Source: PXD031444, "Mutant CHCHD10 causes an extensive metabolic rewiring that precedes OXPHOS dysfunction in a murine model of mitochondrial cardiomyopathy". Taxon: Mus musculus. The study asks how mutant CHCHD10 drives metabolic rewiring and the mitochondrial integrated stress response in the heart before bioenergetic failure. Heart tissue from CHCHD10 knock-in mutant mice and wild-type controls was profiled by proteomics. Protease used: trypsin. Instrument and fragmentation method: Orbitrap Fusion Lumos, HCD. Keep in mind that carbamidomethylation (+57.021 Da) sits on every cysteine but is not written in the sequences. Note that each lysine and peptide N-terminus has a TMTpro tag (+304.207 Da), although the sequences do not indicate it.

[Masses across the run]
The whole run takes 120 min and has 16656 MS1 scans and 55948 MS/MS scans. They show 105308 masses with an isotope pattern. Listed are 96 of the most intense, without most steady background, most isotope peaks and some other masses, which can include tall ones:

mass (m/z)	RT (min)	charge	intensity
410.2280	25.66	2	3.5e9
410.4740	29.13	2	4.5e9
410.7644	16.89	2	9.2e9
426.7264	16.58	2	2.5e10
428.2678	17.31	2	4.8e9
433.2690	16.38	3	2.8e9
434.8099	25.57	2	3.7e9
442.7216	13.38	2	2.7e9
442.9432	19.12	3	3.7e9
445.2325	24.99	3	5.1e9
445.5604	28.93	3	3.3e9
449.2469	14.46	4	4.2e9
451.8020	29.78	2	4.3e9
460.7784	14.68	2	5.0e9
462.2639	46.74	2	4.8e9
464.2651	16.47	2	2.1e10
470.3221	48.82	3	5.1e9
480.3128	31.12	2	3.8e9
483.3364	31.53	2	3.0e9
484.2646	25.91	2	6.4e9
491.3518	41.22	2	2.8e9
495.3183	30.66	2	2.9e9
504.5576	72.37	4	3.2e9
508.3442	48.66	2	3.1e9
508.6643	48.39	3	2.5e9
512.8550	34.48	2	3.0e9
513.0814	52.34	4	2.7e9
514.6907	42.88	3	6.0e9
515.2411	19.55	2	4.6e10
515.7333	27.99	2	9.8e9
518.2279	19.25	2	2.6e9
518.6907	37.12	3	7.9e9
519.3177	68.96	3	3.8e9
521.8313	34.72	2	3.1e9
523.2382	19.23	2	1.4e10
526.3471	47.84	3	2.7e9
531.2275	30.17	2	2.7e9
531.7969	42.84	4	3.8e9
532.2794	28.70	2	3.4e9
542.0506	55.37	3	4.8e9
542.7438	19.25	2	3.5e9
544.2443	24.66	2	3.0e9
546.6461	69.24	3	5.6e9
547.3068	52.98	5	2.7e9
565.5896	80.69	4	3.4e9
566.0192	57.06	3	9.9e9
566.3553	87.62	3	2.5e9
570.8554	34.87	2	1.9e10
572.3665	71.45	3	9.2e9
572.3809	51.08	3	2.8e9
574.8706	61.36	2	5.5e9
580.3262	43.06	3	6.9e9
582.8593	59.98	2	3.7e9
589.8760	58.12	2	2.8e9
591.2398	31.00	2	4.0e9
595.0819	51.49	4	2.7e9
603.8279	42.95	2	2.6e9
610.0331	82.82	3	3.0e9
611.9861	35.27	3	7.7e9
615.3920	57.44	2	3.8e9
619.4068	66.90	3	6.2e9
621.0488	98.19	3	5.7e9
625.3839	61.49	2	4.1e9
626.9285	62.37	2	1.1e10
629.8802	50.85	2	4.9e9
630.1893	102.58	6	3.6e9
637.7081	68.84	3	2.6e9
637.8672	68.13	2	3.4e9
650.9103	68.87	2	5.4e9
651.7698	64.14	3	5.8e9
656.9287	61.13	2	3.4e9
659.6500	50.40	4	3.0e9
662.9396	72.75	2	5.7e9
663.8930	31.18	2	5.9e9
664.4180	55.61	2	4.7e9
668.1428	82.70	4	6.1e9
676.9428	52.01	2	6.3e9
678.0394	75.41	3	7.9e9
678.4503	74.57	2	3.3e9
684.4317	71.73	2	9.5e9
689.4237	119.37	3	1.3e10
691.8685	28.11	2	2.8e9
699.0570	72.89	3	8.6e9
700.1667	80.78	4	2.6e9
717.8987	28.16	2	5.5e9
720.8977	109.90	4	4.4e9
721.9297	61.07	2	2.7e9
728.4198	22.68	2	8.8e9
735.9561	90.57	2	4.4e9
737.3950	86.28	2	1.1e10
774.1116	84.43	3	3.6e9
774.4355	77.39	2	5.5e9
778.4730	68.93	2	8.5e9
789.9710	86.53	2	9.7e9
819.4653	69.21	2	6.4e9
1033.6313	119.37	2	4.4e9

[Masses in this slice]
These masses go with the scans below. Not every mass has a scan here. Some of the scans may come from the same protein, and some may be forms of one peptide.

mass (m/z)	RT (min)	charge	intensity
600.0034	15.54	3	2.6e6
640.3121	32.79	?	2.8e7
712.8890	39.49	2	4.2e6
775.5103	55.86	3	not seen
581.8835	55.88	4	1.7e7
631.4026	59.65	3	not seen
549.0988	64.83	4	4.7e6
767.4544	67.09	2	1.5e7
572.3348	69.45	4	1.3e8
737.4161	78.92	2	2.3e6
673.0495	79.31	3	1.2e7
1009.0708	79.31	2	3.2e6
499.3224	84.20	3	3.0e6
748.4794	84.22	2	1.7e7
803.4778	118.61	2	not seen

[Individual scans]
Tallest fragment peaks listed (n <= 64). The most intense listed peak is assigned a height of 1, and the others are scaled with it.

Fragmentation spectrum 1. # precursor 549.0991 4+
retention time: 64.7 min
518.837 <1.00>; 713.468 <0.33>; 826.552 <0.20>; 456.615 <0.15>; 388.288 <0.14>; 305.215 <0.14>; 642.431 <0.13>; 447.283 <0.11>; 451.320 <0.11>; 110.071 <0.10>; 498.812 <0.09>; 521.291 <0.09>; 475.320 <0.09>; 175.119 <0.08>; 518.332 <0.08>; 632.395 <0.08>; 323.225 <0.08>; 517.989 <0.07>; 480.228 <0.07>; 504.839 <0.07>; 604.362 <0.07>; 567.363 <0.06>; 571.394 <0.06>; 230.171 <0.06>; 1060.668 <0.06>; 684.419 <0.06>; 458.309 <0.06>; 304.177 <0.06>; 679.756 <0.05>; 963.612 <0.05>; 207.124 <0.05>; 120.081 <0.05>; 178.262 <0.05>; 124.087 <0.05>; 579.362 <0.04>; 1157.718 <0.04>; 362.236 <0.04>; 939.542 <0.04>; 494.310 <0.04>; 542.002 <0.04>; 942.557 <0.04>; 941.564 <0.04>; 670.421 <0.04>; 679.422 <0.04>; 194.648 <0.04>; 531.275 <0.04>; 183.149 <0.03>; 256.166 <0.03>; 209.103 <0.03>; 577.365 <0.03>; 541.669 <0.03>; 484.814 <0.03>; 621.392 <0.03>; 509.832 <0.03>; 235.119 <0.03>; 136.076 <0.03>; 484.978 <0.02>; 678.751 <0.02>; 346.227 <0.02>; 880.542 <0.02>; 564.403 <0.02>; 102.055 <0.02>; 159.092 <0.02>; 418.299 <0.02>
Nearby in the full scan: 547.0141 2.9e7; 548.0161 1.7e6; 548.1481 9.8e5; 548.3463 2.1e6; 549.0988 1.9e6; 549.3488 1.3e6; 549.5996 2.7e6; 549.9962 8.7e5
Ion assignments:
* 175.119 = y1+
* 458.309 = y4+
* 571.394 = y5+
* 642.431 = y6+
* 713.468 = y7+
* 826.552 = y8+
* 963.612 = y9+
* 1060.668 = y10+
* 1157.718 = y11+
* 579.362 = y11++
* 362.236 = b1+
* 475.320 = b2+
* 604.362 = b3+
* 518.837 = b4++
* 567.363 = b5++
* 684.419 = b7++
* 456.615 = b7+++
* 494.310 = b8+++
* 517.989 = b9+++
* 541.669 = b10+++
* 509.832 = b4-H2O++
* 207.124 = internal PH-CO
* 235.119 = internal PH
* 256.166 = internal LAA
* 102.055 = immonium E
* 110.071 = immonium H
* 305.215 = intact tag
* 542.002 = b10+++ M+1
Proposed sequence: GLEKPPHLAALVLAR
Certainty: 99%
Could also be: none

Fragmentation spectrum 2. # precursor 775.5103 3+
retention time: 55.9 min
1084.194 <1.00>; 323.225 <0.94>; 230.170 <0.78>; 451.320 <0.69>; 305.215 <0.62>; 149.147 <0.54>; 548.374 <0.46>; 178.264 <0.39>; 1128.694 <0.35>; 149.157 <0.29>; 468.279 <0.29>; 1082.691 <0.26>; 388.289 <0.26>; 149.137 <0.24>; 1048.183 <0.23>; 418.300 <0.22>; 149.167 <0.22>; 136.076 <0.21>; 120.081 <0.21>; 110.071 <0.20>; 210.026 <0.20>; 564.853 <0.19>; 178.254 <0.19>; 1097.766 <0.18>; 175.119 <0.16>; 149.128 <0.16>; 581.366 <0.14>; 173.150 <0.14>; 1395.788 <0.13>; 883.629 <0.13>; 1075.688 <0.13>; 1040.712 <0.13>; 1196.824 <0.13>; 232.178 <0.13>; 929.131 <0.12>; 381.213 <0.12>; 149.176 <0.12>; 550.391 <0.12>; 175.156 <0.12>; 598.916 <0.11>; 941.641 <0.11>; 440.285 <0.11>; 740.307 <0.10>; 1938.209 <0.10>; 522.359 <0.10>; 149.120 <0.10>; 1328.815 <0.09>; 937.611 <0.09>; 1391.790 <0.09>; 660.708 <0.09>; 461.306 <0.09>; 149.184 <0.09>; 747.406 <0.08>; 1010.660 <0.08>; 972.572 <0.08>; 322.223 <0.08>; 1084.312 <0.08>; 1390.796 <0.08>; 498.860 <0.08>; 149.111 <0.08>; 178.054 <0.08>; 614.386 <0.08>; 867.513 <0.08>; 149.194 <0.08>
Ion assignments:
* 451.320 = y1+
* 883.629 = y2+
* 498.860 = y3++
* 1097.766 = y4+
* 1196.824 = y5+
* 598.916 = y5++
* 929.131 = y8++
* 468.279 = b1+
* 581.366 = b2+
* 1128.694 = b4+
* 564.853 = b4++
* 614.386 = b5++
* 1328.815 = b6+
* 937.611 = b8++
* 440.285 = a1+
* 136.076 = immonium Y
* 305.215 = intact tag
Proposed sequence: YLKDVTLKK
Certainty: 99%
Could also be: none

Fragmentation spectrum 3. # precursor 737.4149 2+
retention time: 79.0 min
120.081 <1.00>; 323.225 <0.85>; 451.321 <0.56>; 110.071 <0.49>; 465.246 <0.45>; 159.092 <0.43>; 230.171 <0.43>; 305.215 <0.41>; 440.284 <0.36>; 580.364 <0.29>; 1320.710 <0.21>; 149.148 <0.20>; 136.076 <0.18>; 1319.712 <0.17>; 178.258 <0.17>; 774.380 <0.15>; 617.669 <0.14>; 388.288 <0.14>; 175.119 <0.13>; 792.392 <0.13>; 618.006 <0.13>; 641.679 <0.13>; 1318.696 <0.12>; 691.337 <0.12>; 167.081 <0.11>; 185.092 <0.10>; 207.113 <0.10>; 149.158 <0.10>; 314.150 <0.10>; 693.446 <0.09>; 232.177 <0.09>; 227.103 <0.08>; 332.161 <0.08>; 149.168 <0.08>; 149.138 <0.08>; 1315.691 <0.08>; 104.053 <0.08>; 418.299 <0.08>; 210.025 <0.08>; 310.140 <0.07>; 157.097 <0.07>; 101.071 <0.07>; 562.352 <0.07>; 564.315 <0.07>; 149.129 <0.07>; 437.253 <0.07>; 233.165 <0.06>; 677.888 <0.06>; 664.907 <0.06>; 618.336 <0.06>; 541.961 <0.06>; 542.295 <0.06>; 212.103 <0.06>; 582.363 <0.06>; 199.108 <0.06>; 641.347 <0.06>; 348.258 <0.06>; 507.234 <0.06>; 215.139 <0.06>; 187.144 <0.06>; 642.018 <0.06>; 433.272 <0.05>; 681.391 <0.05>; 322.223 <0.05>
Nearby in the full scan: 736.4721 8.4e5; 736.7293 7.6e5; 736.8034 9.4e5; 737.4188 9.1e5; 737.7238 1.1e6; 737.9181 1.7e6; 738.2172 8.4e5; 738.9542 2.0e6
Ion assignments: none
Proposed sequence: no peptide assigned

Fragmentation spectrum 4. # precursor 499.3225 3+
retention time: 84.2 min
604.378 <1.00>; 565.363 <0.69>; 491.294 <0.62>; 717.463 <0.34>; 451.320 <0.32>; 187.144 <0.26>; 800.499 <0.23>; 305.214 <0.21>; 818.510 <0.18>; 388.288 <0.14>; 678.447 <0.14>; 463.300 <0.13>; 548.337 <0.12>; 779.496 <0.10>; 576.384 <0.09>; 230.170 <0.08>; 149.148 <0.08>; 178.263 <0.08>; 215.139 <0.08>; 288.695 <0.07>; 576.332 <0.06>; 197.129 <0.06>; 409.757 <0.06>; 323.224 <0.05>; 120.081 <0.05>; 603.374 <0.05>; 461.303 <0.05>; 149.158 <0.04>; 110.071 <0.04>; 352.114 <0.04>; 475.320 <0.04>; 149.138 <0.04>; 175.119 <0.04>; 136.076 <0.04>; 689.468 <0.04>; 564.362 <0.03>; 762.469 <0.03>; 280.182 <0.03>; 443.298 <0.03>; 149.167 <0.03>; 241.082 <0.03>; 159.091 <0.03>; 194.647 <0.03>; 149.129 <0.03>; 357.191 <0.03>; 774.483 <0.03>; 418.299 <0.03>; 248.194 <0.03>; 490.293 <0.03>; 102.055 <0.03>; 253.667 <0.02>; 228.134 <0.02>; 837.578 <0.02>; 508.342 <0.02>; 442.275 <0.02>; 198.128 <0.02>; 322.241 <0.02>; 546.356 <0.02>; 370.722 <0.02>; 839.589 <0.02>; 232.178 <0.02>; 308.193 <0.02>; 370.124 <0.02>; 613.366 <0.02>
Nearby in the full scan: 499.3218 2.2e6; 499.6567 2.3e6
Ion assignments:
* 451.320 = y1+
* 565.363 = y2+
* 678.447 = y3+
* 779.496 = y4+
* 491.294 = b1+
* 604.378 = b2+
* 717.463 = b3+
* 818.510 = b4+
* 548.337 = y2-NH3+
* 762.469 = y4-NH3+
* 800.499 = b4-H2O+
* 463.300 = a1+
* 576.384 = a2+
* 689.468 = a3+
* 187.144 = internal IT-CO
* 197.129 = internal IT-H2O
* 215.139 = internal IT
* 228.134 = internal LN
* 159.091 = immonium W
* 305.214 = intact tag
Proposed sequence: WLITLNK
Certainty: 98%
Could also be: none

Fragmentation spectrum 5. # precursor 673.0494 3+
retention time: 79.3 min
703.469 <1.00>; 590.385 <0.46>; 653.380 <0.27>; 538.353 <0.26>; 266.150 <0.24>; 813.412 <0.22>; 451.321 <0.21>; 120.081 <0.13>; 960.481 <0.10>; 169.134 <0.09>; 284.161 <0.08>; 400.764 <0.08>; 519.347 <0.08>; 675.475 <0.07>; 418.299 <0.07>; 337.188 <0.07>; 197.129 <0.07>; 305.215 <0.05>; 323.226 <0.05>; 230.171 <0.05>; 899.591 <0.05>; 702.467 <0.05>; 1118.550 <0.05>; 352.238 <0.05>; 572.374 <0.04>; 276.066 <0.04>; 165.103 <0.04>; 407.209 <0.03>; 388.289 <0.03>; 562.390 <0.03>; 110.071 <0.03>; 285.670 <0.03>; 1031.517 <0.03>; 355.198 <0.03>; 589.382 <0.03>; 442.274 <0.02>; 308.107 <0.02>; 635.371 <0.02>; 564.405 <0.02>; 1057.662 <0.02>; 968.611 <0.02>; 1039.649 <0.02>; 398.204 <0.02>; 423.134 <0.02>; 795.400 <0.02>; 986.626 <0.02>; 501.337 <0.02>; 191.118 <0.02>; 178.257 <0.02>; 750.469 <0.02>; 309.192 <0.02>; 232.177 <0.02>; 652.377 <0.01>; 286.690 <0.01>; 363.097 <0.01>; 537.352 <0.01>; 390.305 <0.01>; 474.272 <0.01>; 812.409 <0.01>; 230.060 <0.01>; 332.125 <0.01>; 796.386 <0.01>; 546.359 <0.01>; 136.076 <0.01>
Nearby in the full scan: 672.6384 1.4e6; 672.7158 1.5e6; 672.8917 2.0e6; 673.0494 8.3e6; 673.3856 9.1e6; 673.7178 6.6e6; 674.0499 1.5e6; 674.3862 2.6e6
Ion assignments:
* 451.321 = y1+
* 538.353 = y2+
* 653.380 = y3+
* 813.412 = y4+
* 407.209 = y4++
* 960.481 = y5+
* 1031.517 = y6+
* 1118.550 = y7+
* 418.299 = b1+
* 519.347 = b2+
* 590.385 = b3+
* 703.469 = b4+
* 899.591 = b6+
* 986.626 = b7+
* 1057.662 = b8+
* 635.371 = y3-H2O+
* 795.400 = y4-H2O+
* 796.386 = y4-NH3+
* 398.204 = y4-H2O++
* 501.337 = b2-H2O+
* 572.374 = b3-H2O+
* 968.611 = b7-H2O+
* 1039.649 = b8-H2O+
* 390.305 = a1+
* 562.390 = a3+
* 675.475 = a4+
* 169.134 = internal PV-CO
* 197.129 = internal PV
* 266.150 = internal PVS-H2O
* 276.066 = internal CD
* 284.161 = internal PVS
* 308.107 = internal FC
* 355.198 = internal PVSA
* 363.097 = internal CDS
* 423.134 = internal FCD
* 120.081 = immonium F
* 305.215 = intact tag
Proposed sequence: LTAIPVSAFCDSK
Certainty: 99%
Could also be: none

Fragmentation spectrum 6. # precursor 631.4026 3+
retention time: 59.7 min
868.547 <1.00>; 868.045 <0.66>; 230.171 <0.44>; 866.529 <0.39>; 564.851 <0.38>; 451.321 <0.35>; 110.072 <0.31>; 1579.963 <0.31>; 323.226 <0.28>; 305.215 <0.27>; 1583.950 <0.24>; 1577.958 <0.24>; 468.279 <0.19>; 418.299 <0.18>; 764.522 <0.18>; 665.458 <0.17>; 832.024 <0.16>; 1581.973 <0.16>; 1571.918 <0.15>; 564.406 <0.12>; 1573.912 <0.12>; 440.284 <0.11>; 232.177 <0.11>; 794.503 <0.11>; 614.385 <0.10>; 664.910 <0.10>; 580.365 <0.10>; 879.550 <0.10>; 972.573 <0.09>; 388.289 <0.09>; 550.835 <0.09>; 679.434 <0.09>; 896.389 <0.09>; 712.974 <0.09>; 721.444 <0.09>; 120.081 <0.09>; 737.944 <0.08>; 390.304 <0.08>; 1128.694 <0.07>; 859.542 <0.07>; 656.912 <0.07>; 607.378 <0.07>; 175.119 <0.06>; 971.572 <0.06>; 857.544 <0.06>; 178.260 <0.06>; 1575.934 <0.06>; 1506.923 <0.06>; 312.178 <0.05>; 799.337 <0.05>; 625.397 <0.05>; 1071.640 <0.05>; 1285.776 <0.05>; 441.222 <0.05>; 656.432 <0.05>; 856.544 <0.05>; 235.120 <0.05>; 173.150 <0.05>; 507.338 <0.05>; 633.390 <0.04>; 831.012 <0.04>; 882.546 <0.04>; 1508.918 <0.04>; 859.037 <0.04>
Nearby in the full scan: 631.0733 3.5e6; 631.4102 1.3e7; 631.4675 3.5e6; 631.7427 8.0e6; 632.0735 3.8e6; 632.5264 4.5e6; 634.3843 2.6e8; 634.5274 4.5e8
Against scan 2, this peptide measures about 432.32 Da lighter. Recurring here: scan 2's b1+, b4+, b4++, b5++ and y1+. Moved by the same mass, divided by the ion's charge: scan 2's y4+ to 665.458 (y3+ here), y8++ to 712.974 (y7++ here).
Ion assignments:
* 451.321 = y1+
* 564.406 = y2+
* 665.458 = y3+
* 764.522 = y4+
* 879.550 = y5+
* 656.432 = y6++
* 712.974 = y7++
* 468.279 = b1+
* 507.338 = b3++
* 1128.694 = b4+
* 564.851 = b4++
* 614.385 = b5++
* 664.910 = b6++
* 305.215 = intact tag
Proposed sequence: YLKDVTLK
Certainty: 90%
Could also be: none

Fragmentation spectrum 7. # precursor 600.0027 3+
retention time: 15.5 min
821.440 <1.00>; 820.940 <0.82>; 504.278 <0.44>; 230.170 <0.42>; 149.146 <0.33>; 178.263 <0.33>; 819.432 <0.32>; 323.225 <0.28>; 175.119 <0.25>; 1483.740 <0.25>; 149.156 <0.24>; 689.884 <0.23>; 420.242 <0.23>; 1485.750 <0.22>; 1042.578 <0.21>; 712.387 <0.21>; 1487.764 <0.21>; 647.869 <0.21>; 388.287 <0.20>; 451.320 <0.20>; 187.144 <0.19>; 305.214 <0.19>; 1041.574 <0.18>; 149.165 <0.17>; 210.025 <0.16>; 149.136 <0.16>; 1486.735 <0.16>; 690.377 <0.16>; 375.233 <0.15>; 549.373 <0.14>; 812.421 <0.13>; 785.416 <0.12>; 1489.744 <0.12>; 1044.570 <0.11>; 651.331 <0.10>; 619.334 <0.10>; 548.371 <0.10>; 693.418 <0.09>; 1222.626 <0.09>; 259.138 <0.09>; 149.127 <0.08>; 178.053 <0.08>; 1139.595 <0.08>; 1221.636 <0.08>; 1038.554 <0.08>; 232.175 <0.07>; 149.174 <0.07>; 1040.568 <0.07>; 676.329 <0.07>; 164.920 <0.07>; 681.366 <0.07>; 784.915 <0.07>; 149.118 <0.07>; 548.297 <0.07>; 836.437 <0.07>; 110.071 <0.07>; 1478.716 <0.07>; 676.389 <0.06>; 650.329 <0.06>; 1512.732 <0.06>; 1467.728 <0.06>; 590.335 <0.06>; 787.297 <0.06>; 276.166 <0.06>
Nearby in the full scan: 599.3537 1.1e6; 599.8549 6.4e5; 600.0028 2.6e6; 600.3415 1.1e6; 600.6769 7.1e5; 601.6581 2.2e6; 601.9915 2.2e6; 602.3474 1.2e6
Ion assignments:
* 175.119 = y1+
* 276.166 = y2+
* 375.233 = y3+
* 504.278 = y4+
* 676.329 = y6+
* 590.335 = y8++
* 689.884 = y10++
* 420.242 = b1+
* 548.297 = b2+
* 619.334 = b3+
* 690.377 = b4+
* 647.869 = b7++
* 712.387 = b8++
* 259.138 = y2-NH3+
* 681.366 = y10-NH3++
* 305.214 = intact tag
Proposed sequence: DQAAKGDEVTR
Certainty: 99%
Could also be: none

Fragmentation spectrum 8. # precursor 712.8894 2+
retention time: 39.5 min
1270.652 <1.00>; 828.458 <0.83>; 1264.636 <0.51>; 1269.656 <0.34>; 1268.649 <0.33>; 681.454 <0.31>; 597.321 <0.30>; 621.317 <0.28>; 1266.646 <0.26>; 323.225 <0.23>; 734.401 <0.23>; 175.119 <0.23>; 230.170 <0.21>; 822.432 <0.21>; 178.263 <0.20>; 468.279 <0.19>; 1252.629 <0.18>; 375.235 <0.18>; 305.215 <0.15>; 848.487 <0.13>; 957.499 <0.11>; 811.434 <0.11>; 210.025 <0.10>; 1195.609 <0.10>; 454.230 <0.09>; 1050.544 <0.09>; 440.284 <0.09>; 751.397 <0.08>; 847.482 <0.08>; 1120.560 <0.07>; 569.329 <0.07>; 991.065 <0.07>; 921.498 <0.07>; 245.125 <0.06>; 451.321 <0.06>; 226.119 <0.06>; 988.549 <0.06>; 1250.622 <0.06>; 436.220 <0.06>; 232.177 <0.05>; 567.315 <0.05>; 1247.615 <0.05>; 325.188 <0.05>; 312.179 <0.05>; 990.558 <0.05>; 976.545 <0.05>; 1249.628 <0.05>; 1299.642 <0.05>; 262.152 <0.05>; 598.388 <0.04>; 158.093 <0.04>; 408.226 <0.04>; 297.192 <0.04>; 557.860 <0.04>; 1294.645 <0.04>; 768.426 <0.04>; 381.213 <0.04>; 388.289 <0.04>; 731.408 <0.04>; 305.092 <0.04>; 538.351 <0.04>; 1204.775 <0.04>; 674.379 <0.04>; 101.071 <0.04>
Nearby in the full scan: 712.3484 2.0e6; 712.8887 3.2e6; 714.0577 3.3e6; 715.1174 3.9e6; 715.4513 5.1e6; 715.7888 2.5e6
Ion assignments:
* 175.119 = y1+
* 262.152 = y2+
* 375.235 = y3+
* 674.379 = y6+
* 731.408 = y7+
* 828.458 = y8+
* 957.499 = y9+
* 468.279 = b1+
* 597.321 = b2+
* 751.397 = b4+
* 822.432 = b5+
* 921.498 = b6+
* 1050.544 = b7+
* 158.093 = y1-NH3+
* 245.125 = y2-NH3+
* 811.434 = y8-NH3+
* 440.284 = a1+
* 569.329 = a2+
* 226.119 = internal PGA
* 325.188 = internal PGAV
* 454.230 = internal PGAVE
* 567.315 = internal PGAVEL
* 305.215 = intact tag
Proposed sequence: YEPGAVELSR
Certainty: 99%
Could also be: none

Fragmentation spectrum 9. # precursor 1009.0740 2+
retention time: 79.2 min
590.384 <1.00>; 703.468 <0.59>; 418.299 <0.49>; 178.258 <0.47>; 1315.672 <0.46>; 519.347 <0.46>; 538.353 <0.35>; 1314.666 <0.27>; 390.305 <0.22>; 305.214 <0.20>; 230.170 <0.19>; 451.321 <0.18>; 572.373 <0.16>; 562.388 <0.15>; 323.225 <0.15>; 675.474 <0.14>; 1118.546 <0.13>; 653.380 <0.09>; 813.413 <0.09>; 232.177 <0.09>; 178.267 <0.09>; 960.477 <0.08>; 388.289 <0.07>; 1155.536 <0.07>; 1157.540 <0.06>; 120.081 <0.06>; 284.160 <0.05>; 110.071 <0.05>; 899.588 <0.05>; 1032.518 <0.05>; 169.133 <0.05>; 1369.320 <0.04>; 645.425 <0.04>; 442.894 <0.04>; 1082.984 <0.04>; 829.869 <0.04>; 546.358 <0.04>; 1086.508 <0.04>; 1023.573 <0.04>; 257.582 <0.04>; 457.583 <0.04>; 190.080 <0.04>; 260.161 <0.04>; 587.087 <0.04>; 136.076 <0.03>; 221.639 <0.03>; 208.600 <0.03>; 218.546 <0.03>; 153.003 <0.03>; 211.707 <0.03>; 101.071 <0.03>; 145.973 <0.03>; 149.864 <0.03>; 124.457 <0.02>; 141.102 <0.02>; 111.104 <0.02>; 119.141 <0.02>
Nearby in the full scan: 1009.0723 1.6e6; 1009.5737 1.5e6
The same neutral mass as scan 5, at another charge and at about the same time. Recurring here: scan 5's b4+, b6+, y1+, y2+, y3+, y4+, y5+ and y7+.
Ion assignments:
* 451.321 = y1+
* 538.353 = y2+
* 653.380 = y3+
* 813.413 = y4+
* 960.477 = y5+
* 1118.546 = y7+
* 1314.666 = y9+
* 418.299 = b1+
* 519.347 = b2+
* 590.384 = b3+
* 703.468 = b4+
* 899.588 = b6+
* 572.373 = b3-H2O+
* 390.305 = a1+
* 562.388 = a3+
* 675.474 = a4+
* 284.160 = internal PVS
* 120.081 = immonium F
* 305.214 = intact tag
Proposed sequence: LTAIPVSAFCDSK
Certainty: 99%
Could also be: none

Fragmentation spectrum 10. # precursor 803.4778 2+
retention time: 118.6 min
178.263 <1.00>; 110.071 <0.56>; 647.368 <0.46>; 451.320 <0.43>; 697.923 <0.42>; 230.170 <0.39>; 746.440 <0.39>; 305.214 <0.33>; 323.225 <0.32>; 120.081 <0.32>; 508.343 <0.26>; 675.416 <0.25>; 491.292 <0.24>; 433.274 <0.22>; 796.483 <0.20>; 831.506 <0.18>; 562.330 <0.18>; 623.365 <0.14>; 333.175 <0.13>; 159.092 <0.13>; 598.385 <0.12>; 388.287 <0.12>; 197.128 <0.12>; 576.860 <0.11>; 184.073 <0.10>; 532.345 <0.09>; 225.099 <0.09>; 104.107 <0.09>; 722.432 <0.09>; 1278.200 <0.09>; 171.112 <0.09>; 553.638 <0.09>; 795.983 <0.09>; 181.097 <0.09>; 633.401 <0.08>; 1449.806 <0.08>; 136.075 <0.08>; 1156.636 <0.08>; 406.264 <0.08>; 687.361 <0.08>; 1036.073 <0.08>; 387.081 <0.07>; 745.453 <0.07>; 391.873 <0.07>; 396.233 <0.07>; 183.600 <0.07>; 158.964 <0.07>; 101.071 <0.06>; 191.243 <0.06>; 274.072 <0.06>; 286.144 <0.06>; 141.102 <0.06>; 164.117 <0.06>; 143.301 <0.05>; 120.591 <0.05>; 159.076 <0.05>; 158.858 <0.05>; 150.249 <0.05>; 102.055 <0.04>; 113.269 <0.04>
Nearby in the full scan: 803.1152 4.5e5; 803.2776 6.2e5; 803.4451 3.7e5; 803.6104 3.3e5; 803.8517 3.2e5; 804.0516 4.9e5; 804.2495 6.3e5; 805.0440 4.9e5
Ion assignments:
* 451.320 = y1+
* 598.385 = y2+
* 745.453 = y3+
* 491.292 = b1+
* 562.330 = b2+
* 675.416 = b3+
* 120.081 = immonium F
* 159.092 = immonium W
* 305.214 = intact tag
Proposed sequence: WALWFFK
Certainty: 70%
Could also be: none

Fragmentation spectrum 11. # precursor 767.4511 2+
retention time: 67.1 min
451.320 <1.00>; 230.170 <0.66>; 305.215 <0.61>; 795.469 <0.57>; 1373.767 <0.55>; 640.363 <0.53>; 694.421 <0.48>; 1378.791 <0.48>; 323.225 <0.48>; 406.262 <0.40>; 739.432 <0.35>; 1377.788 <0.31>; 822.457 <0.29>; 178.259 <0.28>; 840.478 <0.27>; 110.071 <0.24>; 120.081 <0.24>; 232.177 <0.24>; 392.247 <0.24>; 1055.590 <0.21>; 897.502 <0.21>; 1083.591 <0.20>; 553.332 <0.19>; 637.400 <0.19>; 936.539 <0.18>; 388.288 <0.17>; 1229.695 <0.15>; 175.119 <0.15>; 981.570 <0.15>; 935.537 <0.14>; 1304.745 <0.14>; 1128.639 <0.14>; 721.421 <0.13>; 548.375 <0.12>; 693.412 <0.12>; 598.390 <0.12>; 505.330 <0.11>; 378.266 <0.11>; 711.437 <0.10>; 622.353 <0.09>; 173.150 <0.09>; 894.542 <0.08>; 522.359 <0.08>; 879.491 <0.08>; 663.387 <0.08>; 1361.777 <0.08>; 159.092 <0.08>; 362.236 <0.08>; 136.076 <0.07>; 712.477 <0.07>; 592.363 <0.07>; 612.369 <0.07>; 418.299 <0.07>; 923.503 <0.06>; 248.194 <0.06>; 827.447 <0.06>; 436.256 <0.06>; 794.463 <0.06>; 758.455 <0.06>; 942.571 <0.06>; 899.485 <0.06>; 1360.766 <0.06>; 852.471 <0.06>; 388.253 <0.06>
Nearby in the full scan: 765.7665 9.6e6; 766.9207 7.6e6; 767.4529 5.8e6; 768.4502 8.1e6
Ion assignments:
* 451.320 = y1+
* 637.400 = y2+
* 694.421 = y3+
* 795.469 = y4+
* 894.542 = y5+
* 981.570 = y6+
* 1128.639 = y7+
* 406.262 = b1+
* 553.332 = b2+
* 640.363 = b3+
* 739.432 = b4+
* 840.478 = b5+
* 897.502 = b6+
* 622.353 = b3-H2O+
* 721.421 = b4-H2O+
* 879.491 = b6-H2O+
* 378.266 = a1+
* 612.369 = a3+
* 711.437 = a4+
* 120.081 = immonium F
* 159.092 = immonium W
* 305.215 = intact tag
Proposed sequence: TFSVTGWK
Certainty: 99%
Could also be: none
Likely also present: SLSTELFK, charge 2, m/z 766.96; its peaks: b2+ 505.330, b3+ 592.363, y2+ 598.390, b4+ 693.412, b5+ 822.457, b6+ 935.537

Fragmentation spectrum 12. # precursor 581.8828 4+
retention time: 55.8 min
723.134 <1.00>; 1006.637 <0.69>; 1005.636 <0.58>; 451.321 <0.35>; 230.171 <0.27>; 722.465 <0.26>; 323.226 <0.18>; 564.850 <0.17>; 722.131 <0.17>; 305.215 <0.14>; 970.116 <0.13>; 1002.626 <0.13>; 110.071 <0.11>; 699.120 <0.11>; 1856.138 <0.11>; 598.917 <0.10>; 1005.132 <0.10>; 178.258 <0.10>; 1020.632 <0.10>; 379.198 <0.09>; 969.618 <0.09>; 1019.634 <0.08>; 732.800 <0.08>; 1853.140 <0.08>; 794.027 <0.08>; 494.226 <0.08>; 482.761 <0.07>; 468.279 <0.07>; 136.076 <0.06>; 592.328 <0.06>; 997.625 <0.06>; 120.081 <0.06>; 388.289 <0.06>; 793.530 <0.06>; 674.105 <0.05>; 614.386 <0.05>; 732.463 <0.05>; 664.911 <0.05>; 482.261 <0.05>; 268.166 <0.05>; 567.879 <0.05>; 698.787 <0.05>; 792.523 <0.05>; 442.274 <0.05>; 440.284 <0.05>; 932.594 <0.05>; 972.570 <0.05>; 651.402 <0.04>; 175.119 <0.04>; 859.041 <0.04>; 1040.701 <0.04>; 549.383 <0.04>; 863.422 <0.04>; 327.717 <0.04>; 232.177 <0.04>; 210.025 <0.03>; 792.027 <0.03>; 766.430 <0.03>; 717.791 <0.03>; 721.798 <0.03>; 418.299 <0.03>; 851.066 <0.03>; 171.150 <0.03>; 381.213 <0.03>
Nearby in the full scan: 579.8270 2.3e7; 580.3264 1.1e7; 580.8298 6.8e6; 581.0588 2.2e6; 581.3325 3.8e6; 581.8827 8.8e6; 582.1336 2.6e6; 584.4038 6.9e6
Same neutral mass as scan 2, in a different charge state and at about the same time. Recurring here: that scan's b1+, b4++, b5++, y1+ and y5++.
Ion assignments:
* 451.321 = y1+
* 549.383 = y4++
* 598.917 = y5++
* 468.279 = b1+
* 564.850 = b4++
* 614.386 = b5++
* 664.911 = b6++
* 440.284 = a1+
* 136.076 = immonium Y
* 305.215 = intact tag
Proposed sequence: YLKDVTLKK
Certainty: 90%
Could also be: none

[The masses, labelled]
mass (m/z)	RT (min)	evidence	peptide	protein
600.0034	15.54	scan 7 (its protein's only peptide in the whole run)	DQAAKGDEVTR	Paip1 (rests on one peptide)
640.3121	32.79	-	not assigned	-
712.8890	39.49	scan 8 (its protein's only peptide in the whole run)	YEPGAVELSR	Tmem38a (rests on one peptide)
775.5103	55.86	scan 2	YLKDVTLKK	Rpl17
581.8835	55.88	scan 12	YLKDVTLKK	Rpl17
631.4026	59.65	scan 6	YLKDVTLK	Rpl17
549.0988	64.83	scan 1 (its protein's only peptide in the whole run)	GLEKPPHLAALVLAR	Cmas (rests on one peptide)
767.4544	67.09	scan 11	TFSVTGWK	Kyat3
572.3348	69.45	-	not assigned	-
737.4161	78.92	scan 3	not assigned	-
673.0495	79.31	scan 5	LTAIPVSAFCDSK	Kyat3
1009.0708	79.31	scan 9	LTAIPVSAFCDSK	Kyat3
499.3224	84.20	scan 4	WLITLNK	Eif4e
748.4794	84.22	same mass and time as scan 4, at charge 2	WLITLNK	Eif4e
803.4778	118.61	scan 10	WALWFFK (uncertain)	Eif4e, if the peptide is right

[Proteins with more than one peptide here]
- Scans 2, 6 and 12: 2 peptides of Large ribosomal subunit protein uL22 (Rpl17, Q9CPR4). These scans cover residues 47-55 of its 184 residues.
- Scans 5, 9 and 11: 2 peptides of Kynurenine--oxoglutarate transaminase 3 (Kyat3, Q71RI9). These scans cover residues 282-289 and 408-420 of its 455 residues.